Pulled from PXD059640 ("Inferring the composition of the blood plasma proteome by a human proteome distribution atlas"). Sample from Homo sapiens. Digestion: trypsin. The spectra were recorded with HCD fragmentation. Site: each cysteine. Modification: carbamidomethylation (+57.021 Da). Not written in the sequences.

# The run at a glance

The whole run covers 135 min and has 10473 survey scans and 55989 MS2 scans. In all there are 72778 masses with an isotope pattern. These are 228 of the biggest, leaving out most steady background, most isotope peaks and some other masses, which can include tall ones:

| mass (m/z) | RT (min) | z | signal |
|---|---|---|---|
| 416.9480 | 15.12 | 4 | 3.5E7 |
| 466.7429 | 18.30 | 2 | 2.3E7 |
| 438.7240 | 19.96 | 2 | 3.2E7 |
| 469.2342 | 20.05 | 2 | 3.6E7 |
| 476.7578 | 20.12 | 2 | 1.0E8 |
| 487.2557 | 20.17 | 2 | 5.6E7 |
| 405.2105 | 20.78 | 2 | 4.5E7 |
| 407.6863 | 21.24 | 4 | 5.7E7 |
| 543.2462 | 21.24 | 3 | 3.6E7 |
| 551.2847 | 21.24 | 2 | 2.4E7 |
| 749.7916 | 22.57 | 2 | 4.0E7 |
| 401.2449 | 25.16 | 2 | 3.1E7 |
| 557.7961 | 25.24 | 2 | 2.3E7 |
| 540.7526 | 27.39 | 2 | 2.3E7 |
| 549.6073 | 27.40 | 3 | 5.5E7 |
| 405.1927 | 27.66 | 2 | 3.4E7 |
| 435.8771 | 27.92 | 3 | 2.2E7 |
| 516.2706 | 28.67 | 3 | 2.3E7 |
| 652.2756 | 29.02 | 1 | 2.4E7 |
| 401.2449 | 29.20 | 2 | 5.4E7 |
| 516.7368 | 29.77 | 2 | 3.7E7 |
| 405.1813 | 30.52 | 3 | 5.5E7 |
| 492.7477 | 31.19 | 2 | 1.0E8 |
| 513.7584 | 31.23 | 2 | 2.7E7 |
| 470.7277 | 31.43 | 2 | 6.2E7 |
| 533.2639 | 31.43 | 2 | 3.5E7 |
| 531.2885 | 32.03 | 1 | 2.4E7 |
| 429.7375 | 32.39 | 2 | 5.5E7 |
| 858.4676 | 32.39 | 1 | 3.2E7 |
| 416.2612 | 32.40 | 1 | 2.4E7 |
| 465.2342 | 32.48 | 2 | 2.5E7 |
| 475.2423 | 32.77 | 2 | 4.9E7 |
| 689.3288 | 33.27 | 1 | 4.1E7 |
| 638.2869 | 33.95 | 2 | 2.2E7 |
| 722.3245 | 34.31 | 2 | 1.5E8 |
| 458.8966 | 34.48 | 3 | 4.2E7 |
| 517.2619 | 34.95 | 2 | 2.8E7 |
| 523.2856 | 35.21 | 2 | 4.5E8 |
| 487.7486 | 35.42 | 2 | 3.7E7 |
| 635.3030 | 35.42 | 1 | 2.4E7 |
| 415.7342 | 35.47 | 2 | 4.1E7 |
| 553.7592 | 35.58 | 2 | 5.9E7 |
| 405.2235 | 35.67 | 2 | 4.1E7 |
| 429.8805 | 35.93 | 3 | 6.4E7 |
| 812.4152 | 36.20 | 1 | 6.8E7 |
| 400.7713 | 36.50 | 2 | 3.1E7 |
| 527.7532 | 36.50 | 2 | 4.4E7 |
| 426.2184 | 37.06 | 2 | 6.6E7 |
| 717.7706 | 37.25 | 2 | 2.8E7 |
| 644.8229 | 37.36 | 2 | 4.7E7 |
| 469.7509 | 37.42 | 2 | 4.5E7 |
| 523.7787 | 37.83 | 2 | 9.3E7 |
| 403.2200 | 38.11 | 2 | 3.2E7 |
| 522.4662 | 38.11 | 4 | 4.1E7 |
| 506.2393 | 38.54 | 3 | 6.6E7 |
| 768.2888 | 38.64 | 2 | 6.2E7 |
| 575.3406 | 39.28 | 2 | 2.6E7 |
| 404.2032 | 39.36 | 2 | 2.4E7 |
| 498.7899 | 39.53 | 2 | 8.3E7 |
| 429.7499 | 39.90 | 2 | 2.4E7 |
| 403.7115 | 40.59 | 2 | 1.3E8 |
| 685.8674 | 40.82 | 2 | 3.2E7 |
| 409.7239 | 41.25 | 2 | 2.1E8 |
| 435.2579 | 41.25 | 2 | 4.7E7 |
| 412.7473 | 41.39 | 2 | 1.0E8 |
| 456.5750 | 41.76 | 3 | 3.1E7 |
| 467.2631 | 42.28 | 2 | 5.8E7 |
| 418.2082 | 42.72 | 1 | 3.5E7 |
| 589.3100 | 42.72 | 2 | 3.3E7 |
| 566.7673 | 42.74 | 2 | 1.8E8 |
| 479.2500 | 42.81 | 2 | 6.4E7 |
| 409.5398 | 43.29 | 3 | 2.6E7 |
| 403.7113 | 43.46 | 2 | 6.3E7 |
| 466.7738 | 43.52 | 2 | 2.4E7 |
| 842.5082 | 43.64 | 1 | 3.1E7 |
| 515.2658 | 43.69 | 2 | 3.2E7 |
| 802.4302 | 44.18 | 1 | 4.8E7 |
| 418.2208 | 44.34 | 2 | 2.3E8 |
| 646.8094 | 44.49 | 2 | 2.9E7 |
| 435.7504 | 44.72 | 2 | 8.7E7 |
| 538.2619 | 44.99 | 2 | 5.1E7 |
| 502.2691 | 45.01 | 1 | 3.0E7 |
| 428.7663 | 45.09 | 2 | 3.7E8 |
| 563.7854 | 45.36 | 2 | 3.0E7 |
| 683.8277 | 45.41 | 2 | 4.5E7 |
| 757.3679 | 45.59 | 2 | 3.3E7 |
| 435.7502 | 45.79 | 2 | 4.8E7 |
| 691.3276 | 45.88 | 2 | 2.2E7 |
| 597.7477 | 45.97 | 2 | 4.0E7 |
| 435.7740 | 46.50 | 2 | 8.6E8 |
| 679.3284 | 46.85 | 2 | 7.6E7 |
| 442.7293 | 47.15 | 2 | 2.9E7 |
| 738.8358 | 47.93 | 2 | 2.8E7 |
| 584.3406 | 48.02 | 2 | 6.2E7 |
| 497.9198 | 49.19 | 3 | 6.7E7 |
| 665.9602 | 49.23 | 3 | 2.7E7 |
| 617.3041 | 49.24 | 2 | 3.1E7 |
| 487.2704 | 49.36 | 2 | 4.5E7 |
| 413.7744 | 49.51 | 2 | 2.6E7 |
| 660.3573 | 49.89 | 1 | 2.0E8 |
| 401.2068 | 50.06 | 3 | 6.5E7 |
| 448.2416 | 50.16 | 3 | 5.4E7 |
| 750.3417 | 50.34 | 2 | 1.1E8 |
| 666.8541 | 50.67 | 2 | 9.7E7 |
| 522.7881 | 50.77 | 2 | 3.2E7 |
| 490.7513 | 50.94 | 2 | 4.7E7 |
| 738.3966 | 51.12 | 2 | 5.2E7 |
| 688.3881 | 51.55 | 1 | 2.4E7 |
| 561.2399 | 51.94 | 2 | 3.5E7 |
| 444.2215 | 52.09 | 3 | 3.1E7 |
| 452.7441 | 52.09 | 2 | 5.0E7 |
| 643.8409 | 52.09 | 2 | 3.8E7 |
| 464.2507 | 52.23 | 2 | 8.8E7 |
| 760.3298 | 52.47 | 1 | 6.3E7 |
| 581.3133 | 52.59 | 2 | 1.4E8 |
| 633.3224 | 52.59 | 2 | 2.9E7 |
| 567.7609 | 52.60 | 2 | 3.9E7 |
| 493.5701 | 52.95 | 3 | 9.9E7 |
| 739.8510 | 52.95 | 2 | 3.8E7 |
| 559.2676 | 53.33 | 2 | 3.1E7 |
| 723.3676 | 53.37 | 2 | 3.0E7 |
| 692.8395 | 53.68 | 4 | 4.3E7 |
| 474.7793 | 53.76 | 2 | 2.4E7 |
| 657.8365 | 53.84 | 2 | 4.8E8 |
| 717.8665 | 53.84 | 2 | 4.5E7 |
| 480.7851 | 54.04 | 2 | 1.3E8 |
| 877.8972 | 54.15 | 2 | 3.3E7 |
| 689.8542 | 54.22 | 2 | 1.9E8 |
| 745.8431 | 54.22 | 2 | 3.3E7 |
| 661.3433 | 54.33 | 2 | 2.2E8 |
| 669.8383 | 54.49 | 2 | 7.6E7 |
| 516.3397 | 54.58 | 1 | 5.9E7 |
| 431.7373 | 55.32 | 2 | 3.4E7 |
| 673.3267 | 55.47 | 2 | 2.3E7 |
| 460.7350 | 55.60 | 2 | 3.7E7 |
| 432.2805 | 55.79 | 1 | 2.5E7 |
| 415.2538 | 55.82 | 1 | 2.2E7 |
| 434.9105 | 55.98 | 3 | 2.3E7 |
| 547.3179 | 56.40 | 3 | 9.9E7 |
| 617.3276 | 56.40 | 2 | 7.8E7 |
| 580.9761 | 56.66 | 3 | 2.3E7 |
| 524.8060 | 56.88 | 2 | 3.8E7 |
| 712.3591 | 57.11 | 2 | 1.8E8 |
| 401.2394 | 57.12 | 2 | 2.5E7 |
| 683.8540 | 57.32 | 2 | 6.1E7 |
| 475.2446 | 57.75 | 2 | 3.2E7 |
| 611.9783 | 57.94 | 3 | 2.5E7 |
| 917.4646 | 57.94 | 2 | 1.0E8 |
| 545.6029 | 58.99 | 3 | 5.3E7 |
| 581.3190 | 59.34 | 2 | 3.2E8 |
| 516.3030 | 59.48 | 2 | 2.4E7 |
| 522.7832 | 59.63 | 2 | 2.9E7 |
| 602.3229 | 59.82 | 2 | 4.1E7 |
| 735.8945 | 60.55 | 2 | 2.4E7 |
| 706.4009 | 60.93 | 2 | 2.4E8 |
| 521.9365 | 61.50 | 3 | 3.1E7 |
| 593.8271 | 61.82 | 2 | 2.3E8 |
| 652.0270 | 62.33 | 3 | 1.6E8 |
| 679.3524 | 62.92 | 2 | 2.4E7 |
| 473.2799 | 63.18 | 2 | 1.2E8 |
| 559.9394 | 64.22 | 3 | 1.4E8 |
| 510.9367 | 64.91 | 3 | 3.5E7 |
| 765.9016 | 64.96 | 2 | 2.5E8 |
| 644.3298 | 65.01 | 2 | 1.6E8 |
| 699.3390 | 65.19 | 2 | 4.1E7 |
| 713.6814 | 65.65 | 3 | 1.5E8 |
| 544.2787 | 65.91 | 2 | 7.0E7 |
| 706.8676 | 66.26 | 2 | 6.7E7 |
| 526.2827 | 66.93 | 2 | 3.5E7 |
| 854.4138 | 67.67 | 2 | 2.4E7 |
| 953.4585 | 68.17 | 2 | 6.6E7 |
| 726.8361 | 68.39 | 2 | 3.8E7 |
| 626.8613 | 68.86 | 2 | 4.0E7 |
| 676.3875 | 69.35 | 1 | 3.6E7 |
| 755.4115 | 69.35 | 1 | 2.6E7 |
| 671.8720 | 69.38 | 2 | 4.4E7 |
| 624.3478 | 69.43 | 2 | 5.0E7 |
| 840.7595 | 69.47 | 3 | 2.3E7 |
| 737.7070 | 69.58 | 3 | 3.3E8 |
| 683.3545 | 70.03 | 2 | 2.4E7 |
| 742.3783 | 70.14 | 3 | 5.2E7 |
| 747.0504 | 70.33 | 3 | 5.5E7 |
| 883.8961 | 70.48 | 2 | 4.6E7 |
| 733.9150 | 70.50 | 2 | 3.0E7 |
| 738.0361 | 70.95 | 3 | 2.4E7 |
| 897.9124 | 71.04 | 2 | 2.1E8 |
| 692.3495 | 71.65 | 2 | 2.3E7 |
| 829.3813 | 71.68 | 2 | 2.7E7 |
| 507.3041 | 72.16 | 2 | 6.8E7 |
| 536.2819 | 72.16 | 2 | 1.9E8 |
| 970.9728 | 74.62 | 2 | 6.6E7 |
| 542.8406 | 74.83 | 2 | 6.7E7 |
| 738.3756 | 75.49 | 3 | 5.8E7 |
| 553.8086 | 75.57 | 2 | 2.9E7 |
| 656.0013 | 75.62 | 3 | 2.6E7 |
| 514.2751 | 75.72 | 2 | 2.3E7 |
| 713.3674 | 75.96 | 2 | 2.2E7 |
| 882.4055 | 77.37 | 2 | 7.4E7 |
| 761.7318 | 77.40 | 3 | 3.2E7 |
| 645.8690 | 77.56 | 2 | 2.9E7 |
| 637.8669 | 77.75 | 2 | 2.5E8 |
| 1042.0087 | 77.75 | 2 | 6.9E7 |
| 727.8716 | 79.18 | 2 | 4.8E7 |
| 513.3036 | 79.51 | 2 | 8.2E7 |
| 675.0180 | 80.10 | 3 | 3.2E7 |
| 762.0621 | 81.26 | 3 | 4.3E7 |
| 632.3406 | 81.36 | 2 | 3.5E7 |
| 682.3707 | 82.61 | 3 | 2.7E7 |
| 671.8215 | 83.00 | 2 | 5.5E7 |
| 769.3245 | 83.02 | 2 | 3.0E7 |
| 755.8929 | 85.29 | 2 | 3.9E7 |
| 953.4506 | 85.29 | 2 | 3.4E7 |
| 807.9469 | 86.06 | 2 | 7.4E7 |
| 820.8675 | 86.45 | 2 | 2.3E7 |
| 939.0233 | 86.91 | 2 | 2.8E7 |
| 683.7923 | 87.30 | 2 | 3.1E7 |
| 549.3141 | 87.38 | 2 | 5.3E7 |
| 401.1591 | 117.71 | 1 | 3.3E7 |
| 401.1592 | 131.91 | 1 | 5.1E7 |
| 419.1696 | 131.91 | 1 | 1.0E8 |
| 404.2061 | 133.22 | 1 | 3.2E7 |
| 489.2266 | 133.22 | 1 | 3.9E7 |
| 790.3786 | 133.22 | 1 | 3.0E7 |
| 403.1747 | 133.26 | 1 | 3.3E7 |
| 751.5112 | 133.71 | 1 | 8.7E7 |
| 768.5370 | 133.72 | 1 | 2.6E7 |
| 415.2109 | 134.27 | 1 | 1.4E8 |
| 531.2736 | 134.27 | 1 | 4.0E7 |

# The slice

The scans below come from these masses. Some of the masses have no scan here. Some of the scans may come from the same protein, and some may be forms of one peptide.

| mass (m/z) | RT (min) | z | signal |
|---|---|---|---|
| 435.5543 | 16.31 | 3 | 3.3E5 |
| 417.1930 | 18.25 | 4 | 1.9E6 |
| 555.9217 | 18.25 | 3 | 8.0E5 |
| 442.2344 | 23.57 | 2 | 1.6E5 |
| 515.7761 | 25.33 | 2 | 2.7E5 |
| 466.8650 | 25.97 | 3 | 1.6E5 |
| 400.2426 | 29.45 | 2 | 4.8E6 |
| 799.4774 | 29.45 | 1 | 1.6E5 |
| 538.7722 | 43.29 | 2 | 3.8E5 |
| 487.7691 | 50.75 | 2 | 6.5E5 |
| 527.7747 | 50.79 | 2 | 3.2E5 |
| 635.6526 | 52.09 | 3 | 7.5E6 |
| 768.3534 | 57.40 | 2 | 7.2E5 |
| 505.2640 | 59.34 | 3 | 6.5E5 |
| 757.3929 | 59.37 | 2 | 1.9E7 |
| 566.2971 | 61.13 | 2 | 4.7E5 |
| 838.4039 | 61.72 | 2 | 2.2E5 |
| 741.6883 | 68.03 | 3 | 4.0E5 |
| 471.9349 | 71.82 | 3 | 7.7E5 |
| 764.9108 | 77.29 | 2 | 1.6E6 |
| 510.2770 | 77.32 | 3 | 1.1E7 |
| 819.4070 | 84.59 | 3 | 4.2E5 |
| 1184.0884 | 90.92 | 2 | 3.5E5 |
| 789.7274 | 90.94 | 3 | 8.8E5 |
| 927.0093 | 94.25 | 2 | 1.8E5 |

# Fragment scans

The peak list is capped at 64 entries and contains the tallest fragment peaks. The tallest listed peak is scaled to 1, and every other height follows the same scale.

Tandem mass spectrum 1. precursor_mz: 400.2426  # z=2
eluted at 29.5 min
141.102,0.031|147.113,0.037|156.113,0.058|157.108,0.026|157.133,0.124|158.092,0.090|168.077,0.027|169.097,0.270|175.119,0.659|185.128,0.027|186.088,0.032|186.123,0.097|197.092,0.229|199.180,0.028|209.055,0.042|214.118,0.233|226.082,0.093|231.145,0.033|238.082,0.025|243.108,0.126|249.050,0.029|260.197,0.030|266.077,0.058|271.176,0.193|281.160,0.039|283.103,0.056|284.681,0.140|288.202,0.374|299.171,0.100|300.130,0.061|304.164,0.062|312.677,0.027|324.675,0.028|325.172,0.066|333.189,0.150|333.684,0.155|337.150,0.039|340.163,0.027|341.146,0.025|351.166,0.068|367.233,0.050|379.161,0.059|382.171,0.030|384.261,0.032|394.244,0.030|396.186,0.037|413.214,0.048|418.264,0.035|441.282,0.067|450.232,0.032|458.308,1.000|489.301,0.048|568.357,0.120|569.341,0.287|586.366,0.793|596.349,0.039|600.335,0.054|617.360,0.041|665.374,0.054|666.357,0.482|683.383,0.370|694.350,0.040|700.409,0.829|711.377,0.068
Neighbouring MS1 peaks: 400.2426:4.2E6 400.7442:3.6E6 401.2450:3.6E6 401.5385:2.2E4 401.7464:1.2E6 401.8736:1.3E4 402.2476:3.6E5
ID: VNQGLIR
Conf.: confident, 99%
Peak assignments:
175.119  y_1
288.202  y_2
458.308  y_4
586.366  y_5
700.409  y_6
214.118  b_2
157.108  y_1-H2O
158.092  y_1-NH3
271.176  y_2-NH3
384.261  y_3-NH3
441.282  y_4-NH3
569.341  y_5-NH3
683.383  y_6-NH3
197.092  b_2-NH3
382.171  b_4-NH3
186.123  a_2
186.088  int QG
243.108  int NQ
299.171  int QGL
300.130  int NQG
413.214  int NQGL

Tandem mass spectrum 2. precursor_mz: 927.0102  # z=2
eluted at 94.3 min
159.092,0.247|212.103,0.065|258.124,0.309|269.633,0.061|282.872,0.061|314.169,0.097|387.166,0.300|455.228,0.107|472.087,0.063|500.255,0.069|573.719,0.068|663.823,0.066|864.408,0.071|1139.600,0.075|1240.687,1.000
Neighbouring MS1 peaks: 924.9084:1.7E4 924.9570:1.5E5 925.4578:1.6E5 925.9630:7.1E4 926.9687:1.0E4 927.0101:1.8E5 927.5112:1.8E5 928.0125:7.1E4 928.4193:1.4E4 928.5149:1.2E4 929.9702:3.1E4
ID: WAELLPLLQQCQVVR
Conf.: probable, 90%
Peak assignments:
1240.687  y_10
258.124  b_2
387.166  b_3
500.255  b_4
314.169  int AEL
159.092  W immonium

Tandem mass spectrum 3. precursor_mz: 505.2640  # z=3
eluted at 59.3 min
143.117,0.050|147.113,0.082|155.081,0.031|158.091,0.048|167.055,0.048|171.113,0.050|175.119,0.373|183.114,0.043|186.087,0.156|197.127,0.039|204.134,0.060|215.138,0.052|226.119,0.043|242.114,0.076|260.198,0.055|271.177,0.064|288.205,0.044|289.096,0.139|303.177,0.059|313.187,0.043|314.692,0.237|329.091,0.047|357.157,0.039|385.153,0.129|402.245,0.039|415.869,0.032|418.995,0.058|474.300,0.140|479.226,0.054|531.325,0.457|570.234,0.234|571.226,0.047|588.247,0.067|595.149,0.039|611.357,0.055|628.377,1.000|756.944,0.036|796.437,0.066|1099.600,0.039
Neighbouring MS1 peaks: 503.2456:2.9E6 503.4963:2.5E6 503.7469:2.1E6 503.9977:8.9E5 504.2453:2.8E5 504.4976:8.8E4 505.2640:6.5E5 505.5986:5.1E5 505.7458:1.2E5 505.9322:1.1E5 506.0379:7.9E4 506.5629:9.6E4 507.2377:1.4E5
ID: ELCQGLGQPGSVLR
Conf.: probable, 90%
Peak assignments:
175.119  y_1
288.205  y_2
474.300  y_4
531.325  y_5
628.377  y_6
314.692  y_6²⁺
588.247  b_5
158.091  y_1-NH3
271.177  y_2-NH3
611.357  y_6-NH3
796.437  y_8-NH3
385.153  b_3-H2O
570.234  b_5-H2O
215.138  a_2
143.117  int GL-CO
155.081  int PG
171.113  int GL
186.087  int QG
226.119  int QP
242.114  int PGS
289.096  int CQ

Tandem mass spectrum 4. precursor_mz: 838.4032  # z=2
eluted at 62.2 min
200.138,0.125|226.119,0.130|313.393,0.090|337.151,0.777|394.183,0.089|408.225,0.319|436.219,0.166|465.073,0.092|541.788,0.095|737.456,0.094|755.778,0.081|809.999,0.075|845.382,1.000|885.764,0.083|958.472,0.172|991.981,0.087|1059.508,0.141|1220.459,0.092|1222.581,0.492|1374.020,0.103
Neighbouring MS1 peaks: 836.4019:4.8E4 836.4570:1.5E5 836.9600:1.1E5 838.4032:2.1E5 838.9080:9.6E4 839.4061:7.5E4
ID: EPQVYTLPPSREEM
Conf.: probable, 90%
Peak assignments:
845.382  y_7
958.472  y_8
1059.508  y_9
1222.581  y_10
337.151  b_3-H2O
436.219  b_4-H2O
226.119  int PQ

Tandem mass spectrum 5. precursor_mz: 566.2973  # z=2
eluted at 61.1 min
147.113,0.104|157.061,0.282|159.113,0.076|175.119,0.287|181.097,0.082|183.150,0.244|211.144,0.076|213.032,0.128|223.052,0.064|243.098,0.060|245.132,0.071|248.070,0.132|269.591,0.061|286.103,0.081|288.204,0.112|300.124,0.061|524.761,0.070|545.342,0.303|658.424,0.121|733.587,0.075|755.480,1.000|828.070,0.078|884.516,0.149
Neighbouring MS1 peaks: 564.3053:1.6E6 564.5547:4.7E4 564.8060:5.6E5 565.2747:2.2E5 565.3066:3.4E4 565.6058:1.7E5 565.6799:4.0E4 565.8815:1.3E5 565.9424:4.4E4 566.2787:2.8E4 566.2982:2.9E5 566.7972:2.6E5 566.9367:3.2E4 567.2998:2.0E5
ID: SCEPLASVLR
Conf.: confident, 99%
Peak assignments:
175.119  y_1
288.204  y_2
545.342  y_5
658.424  y_6
755.480  y_7
884.516  y_8
248.070  b_2
183.150  int PL-CO
211.144  int PL

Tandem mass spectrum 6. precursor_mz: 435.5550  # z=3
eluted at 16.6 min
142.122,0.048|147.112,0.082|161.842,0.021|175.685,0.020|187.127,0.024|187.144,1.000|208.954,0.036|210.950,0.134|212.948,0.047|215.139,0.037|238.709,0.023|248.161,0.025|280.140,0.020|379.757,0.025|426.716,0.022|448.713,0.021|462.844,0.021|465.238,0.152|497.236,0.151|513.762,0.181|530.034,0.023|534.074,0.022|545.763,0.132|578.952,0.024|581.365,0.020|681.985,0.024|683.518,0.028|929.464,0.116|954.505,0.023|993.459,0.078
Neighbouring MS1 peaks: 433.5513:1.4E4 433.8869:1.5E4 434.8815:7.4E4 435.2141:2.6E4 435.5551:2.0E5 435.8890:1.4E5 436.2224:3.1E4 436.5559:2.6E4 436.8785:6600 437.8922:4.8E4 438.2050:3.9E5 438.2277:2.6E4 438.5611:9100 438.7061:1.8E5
ID: TLPPSREEM[Oxidation]TK
Conf.: confident, 99%
Peak assignments:
147.112  y_1
248.161  y_2
448.713  y_7²⁺
993.459  y_8
497.236  y_8²⁺
545.763  y_9²⁺
215.139  b_2
929.464  y_8-CH4SO
465.238  y_8-CH4SO²⁺
513.762  y_9-CH4SO²⁺
187.144  a_2

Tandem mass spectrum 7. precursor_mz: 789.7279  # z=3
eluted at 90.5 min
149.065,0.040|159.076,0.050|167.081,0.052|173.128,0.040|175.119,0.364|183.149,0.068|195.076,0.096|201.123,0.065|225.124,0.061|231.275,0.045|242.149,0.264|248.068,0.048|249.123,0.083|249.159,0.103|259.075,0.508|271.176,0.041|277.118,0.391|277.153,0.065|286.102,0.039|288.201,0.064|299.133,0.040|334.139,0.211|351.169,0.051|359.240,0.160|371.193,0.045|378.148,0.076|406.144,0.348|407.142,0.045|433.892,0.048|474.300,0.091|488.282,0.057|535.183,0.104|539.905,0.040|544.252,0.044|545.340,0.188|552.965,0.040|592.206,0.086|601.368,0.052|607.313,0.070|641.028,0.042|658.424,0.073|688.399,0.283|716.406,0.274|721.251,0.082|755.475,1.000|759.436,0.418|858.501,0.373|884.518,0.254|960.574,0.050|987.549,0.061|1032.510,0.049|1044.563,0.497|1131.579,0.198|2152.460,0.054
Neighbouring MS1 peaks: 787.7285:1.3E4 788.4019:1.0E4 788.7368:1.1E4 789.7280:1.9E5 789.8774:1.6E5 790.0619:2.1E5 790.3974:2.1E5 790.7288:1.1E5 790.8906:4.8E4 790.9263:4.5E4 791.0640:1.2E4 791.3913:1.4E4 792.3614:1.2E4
Against scan 5, the neutral mass is about 1235.58 Da heavier. Shared peaks include scan 5's y_1, y_2, y_5, y_6, y_7 and y_8.
ID: LQLEYCSLSAASCEPLASVLR
Conf.: confident, 99%
Peak assignments:
175.119  y_1
288.201  y_2
474.300  y_4
545.340  y_5
658.424  y_6
755.475  y_7
884.518  y_8
1131.579  y_10
242.149  b_2
271.176  y_2-NH3
225.124  b_2-NH3
371.193  int QLE

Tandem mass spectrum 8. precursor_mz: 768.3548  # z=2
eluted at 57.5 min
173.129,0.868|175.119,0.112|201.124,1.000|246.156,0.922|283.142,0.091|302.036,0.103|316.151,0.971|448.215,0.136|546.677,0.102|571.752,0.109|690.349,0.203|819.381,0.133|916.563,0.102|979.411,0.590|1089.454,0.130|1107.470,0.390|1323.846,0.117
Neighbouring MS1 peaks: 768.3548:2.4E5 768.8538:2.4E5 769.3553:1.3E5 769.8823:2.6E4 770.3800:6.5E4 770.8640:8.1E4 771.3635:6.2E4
ID: SLDIQCEELSDAR
Conf.: confident, 99%
Peak assignments:
175.119  y_1
246.156  y_2
448.215  y_4
690.349  y_6
819.381  y_7
979.411  y_8
1107.470  y_9
201.124  b_2
316.151  b_3
1089.454  y_9-H2O
173.129  a_2

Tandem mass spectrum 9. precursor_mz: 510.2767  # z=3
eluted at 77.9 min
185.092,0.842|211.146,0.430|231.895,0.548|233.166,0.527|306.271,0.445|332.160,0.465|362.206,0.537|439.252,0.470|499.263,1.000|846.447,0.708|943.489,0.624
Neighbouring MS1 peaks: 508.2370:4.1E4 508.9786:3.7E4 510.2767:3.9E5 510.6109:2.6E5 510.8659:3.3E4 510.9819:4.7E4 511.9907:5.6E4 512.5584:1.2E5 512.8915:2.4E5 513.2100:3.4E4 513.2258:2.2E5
ID: DPILFPSFIHSQK
Conf.: probable, 90%
Peak assignments:
362.206  y_3
499.263  y_4
846.447  y_7
943.489  y_8
439.252  b_4
185.092  a_2
211.146  int PI
332.160  int FPS

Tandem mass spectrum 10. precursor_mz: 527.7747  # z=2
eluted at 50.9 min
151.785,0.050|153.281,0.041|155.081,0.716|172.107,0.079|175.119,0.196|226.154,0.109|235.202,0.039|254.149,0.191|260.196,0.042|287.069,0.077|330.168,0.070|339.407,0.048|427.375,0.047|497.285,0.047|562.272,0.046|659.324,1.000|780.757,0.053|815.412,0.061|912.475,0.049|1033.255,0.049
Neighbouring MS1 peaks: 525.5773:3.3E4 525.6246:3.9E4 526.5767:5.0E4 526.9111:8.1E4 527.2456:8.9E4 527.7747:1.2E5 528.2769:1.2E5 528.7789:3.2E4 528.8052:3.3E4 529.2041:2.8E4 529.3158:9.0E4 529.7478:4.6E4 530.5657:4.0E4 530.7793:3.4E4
ID: AAPGVPGWGSR
Conf.: confident, 99%
Peak assignments:
175.119  y_1
562.272  y_5
659.324  y_6
330.168  y_6²⁺
815.412  y_8
912.475  y_9
155.081  int PG
254.149  int PGV

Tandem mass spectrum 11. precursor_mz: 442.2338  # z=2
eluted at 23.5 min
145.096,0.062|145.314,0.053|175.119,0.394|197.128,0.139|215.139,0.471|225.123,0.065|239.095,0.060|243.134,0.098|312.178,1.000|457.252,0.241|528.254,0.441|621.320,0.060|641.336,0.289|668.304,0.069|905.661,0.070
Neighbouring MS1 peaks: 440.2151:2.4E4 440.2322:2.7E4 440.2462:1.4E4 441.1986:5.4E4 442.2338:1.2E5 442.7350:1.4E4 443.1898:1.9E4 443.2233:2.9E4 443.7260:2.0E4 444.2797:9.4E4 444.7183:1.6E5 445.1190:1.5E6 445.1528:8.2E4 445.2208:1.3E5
ID: ELLTDHR
Conf.: confident, 99%
Peak assignments:
175.119  y_1
312.178  y_2
528.254  y_4
641.336  y_5
243.134  b_2
225.123  b_2-H2O
215.139  a_2

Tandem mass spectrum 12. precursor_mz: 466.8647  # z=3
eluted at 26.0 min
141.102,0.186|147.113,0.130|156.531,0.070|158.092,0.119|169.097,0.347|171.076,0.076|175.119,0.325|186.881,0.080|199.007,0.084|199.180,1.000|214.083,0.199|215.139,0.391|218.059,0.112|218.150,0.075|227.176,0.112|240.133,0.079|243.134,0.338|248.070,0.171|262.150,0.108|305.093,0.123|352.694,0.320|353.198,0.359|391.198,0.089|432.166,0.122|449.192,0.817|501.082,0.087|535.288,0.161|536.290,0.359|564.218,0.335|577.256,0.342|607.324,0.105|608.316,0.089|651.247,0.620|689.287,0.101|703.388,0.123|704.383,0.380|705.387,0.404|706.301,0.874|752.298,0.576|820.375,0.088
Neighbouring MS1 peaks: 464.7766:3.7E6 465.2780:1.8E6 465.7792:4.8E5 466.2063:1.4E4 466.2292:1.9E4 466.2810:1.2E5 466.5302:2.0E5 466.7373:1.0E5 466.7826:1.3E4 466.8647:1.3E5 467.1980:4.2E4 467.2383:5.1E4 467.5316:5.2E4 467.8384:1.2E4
ID: LESCGVTSDNCR isolated at M+1
Conf.: confident, 99%
Peak assignments:
175.119  y_1
449.192  y_3
564.218  y_4
651.247  y_5
752.298  y_6
243.134  b_2
158.092  y_1-NH3
432.166  y_3-NH3
215.139  a_2
305.093  int SCG

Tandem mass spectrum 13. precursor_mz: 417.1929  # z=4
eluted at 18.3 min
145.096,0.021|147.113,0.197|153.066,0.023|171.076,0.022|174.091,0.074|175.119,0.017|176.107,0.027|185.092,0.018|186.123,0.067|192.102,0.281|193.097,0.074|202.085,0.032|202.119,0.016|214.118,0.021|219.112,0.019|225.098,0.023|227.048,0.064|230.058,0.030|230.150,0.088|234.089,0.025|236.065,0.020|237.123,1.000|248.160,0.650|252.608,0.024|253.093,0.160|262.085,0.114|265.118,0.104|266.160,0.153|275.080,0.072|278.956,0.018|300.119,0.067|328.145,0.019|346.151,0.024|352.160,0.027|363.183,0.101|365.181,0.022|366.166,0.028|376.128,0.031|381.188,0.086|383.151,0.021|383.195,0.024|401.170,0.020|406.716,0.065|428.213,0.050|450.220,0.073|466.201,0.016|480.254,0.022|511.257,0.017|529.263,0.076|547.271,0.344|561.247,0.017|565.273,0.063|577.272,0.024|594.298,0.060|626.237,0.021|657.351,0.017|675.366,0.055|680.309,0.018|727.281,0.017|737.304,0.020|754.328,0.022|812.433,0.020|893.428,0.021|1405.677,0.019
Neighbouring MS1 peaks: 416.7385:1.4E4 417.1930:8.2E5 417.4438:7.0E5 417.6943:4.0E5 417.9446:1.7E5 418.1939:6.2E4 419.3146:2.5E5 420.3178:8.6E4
ID: TYTCNVDHKPSN[Deamidated]TK
Conf.: confident, 99%
Peak assignments:
147.113  y_1
248.160  y_2
363.183  y_3
450.220  y_4
547.271  y_5
675.366  y_6
406.716  y_7²⁺
265.118  b_2
366.166  b_3
230.150  y_2-H2O
529.263  y_5-H2O
657.351  y_6-H2O
237.123  a_2
185.092  int PS
186.123  int NV-CO
214.118  int NV
225.098  int DH-CO
234.089  int TC-CO
253.093  int DH
262.085  int TC
266.160  int HK
275.080  int CN
300.119  int PSN[Deamidated]
352.160  int VDH
376.128  int TCN
381.188  int DHK
428.213  int KPSN[Deamidated]
466.201  int NVDH
480.254  int VDHK

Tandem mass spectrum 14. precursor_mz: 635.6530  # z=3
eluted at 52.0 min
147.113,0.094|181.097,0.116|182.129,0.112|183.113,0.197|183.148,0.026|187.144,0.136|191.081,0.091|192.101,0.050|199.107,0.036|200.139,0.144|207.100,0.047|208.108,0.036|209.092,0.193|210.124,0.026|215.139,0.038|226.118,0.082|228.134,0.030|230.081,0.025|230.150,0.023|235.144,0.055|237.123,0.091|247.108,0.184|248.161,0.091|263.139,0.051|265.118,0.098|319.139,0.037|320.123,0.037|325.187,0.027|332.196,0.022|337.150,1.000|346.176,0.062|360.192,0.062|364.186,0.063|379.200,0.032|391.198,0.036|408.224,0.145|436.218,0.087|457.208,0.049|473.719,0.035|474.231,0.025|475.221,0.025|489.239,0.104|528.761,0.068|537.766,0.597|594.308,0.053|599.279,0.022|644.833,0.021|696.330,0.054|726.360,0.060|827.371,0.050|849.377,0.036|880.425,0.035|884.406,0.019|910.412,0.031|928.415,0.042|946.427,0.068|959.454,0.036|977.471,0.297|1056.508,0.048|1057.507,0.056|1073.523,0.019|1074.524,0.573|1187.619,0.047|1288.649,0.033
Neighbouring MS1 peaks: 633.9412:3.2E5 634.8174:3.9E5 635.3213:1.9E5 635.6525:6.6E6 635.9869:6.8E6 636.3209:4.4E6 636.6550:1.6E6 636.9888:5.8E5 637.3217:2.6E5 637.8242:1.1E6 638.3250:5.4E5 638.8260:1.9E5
Relative to scan 4, the neutral mass is about 229.15 Da heavier. Shifted by that mass: that scan's y_7 to 1074.524 (y_9 here), y_8 to 1187.619 (y_10 here), y_9 to 1288.649 (y_11 here).
ID: EPQVYTLPPSREEMTK
Conf.: confident, 99%
Peak assignments:
147.113  y_1
248.161  y_2
379.200  y_3
880.425  y_7
977.471  y_8
489.239  y_8²⁺
1074.524  y_9
537.766  y_9²⁺
1187.619  y_10
594.308  y_10²⁺
1288.649  y_11
644.833  y_11²⁺
726.360  y_12²⁺
230.150  y_2-H2O
181.097  y_3-H2O²⁺
959.454  y_8-H2O
1056.508  y_9-H2O
1057.507  y_9-NH3
528.761  y_9-H2O²⁺
209.092  b_2-H2O
337.150  b_3-H2O
436.218  b_4-H2O
599.279  b_5-H2O
199.107  a_2
187.144  int TL-CO
200.139  int QV-CO
215.139  int TL
226.118  int PQ
228.134  int QV
235.144  int VY-CO
237.123  int YT-CO
247.108  int YT-H2O
263.139  int VY
265.118  int YT
325.187  int PQV
346.176  int VYT-H2O
364.186  int VYT
391.198  int QVY
696.330  int PPSREE

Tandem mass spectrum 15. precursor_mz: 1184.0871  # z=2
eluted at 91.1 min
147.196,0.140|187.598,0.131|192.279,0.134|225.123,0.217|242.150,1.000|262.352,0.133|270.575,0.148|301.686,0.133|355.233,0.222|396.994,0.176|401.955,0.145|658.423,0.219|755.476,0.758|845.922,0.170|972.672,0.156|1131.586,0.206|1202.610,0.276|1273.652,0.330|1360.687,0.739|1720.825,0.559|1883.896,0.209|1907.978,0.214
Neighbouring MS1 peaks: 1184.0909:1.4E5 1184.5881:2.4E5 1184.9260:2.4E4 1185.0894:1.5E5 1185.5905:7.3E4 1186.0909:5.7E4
Same neutral mass as scan 7, in a different charge state. Shared peaks include that scan's b_2, y_6, y_7 and y_10.
ID: LQLEYCSLSAASCEPLASVLR
Conf.: confident, 99%
Peak assignments:
658.423  y_6
755.476  y_7
1131.586  y_10
1202.610  y_11
1273.652  y_12
1360.687  y_13
1720.825  y_16
1883.896  y_17
242.150  b_2
355.233  b_3
225.123  b_2-NH3

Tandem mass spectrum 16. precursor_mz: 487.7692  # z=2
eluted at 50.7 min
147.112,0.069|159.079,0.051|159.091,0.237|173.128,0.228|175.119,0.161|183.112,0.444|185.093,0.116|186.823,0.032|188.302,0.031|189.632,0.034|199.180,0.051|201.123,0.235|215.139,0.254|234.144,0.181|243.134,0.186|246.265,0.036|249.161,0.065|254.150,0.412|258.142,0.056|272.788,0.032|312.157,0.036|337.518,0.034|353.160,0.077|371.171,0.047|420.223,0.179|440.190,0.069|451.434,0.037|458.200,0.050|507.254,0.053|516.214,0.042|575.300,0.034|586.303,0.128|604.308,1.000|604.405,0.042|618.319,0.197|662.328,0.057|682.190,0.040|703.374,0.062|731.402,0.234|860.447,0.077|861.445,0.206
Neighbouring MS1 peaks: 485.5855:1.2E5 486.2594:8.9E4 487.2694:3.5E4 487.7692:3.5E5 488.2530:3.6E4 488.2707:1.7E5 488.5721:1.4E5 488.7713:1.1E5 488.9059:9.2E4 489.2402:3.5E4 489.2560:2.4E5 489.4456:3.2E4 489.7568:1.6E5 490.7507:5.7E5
ID: ISAVPSWSK
Conf.: confident, 99%
Peak assignments:
147.112  y_1
234.144  y_2
420.223  y_3
507.254  y_4
604.308  y_5
703.374  y_6
861.445  y_8
201.123  b_2
586.303  y_5-H2O
183.112  b_2-H2O
254.150  b_3-H2O
173.128  a_2
185.093  int PS
258.142  int SAV
353.160  int PSW-H2O
371.171  int PSW
458.200  int PSWS
159.091  W immonium

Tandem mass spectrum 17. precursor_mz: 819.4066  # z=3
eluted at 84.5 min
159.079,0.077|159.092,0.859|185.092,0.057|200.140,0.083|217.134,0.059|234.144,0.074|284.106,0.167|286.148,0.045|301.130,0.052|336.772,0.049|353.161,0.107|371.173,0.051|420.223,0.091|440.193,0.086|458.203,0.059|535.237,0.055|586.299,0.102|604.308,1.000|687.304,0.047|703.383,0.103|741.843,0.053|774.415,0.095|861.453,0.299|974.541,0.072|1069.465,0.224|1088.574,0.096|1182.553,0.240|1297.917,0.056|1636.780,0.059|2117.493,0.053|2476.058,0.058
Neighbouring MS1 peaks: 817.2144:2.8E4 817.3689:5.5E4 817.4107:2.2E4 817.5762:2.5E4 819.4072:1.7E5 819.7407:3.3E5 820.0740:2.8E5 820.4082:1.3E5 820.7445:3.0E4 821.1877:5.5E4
Compared with scan 16, the neutral mass is about 1481.67 Da heavier. Shared peaks include that scan's y_2, y_3, y_5, y_6 and y_8.
ID: TGPFAEHSNQLWNISAVPSWSK
Conf.: confident, 99%
Peak assignments:
234.144  y_2
420.223  y_3
604.308  y_5
703.383  y_6
774.415  y_7
861.453  y_8
974.541  y_9
1088.574  y_10
159.079  b_2
1069.465  b_10
535.237  b_10²⁺
1182.553  b_11
741.843  b_13²⁺
586.299  y_5-H2O
185.092  int PS
301.130  int WN
353.161  int PSW-H2O
371.173  int PSW
458.203  int PSWS
159.092  W immonium

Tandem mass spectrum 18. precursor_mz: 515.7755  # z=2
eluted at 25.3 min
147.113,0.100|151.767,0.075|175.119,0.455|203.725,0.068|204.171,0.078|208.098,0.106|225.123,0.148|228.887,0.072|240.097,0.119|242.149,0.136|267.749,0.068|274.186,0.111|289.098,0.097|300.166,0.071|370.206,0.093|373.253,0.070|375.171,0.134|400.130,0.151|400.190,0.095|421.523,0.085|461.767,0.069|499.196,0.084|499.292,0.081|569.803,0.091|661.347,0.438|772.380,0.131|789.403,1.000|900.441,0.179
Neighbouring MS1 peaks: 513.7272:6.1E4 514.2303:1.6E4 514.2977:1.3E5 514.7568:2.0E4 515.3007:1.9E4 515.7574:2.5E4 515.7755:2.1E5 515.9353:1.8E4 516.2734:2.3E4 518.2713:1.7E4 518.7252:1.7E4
ID: LQQCQVVR
Conf.: confident, 99%
Peak assignments:
175.119  y_1
274.186  y_2
373.253  y_3
661.347  y_5
789.403  y_6
242.149  b_2
370.206  b_3
772.380  y_6-NH3
900.441  y_7-NH3
225.123  b_2-NH3
289.098  int QC

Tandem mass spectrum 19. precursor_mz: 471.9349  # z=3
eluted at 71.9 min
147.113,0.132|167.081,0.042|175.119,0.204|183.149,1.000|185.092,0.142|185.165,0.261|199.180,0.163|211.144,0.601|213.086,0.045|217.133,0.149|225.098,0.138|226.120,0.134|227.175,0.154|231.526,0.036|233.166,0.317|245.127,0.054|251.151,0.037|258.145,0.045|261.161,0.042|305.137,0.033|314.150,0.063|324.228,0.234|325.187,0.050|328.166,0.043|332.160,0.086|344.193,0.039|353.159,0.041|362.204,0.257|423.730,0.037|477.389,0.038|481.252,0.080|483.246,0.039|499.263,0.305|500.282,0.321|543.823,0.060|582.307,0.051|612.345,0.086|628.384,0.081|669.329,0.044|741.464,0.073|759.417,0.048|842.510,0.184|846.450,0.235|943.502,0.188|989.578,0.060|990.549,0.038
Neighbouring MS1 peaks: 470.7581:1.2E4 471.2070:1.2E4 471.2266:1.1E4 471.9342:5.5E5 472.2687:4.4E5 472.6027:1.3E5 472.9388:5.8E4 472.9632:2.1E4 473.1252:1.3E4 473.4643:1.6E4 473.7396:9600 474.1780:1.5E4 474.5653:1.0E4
Compared with scan 9, the neutral mass is about 115.03 Da lighter. Recurring here: scan 9's y_3, y_4, y_7 and y_8. Shifted by that mass: scan 9's b_4 to 324.228 (b_3 here).
ID: PILFPSFIHSQK
Conf.: confident, 99%
Peak assignments:
147.113  y_1
362.204  y_3
499.263  y_4
612.345  y_5
759.417  y_6
846.450  y_7
423.730  y_7²⁺
943.502  y_8
211.144  b_2
324.228  b_3
258.145  y_2-NH3
344.193  y_3-H2O
481.252  y_4-H2O
183.149  a_2
167.081  int PS-H2O
185.092  int PS
199.180  int IL-CO
217.133  int FP-CO
225.098  int HS
227.175  int IL
233.166  int LF-CO
245.127  int FP
251.151  int IH
261.161  int LF
314.150  int FPS-H2O
332.160  int FPS
353.159  int HSQ
582.307  int PSFIH

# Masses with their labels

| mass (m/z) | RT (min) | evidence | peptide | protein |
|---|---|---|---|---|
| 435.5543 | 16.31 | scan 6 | TLPPSREEM[Oxidation]TK | IGHG2 (or a close relative) |
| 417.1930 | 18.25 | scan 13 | TYTCNVDHKPSN[Deamidated]TK | IGHG2 (or a close relative) |
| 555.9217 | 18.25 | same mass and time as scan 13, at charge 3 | TYTCNVDHKPSN[Deamidated]TK | IGHG2 (or a close relative) |
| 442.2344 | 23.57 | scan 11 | ELLTDHR | RILP |
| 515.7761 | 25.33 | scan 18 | LQQCQVVR | RNH1 |
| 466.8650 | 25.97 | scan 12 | LESCGVTSDNCR isolated at M+1 | RNH1 |
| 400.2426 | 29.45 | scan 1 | VNQGLIR | PTPA |
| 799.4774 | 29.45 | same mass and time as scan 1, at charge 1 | VNQGLIR | PTPA |
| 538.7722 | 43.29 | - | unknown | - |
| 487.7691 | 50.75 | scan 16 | ISAVPSWSK | PTPA |
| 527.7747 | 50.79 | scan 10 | AAPGVPGWGSR | RILP |
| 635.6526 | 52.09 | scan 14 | EPQVYTLPPSREEMTK | IGHG2 (or a close relative) |
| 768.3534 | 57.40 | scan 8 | SLDIQCEELSDAR | RNH1 |
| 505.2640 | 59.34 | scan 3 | ELCQGLGQPGSVLR | RNH1 |
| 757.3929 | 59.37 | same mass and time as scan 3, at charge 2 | ELCQGLGQPGSVLR | RNH1 |
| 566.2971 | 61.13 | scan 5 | SCEPLASVLR | RNH1 |
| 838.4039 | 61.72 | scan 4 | EPQVYTLPPSREEM | IGHG2 (or a close relative) |
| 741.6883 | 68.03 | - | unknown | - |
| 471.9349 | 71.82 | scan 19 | PILFPSFIHSQK | CAT |
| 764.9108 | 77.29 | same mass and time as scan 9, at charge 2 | DPILFPSFIHSQK | CAT |
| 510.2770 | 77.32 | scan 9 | DPILFPSFIHSQK | CAT |
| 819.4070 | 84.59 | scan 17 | TGPFAEHSNQLWNISAVPSWSK | PTPA |
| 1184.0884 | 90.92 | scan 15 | LQLEYCSLSAASCEPLASVLR | RNH1 |
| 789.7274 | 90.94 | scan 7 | LQLEYCSLSAASCEPLASVLR | RNH1 |
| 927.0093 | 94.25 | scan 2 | WAELLPLLQQCQVVR | RNH1 |

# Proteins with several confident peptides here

- Scans 1, 16 and 17: 3 peptides of Serine/threonine-protein phosphatase 2A activator (PTPA, Q15257). These scans cover residues 300-328 of its 358 residues.
- Scans 2, 3, 5, 7, 8, 12, 15 and 18: 7 peptides of Ribonuclease inhibitor (RNH1, P13489). These scans cover residues 7-34, 147-167, 206-217 and 360-373 of its 461 residues.
- Scans 4, 6, 13 and 14: 4 peptides of Immunoglobulin heavy constant gamma 2 (IGHG2, P01859). These scans cover residues 80-93 and 224-239 of its 395 residues. Each could also come from a close relative.
- Scans 9 and 19: 2 peptides of Catalase (CAT, P04040). These scans cover residues 157-169 of its 527 residues.
- Scans 10 and 11: 2 peptides of Rab-interacting lysosomal protein (RILP, Q96NA2). These scans cover residues 6-16 and 275-281 of its 401 residues.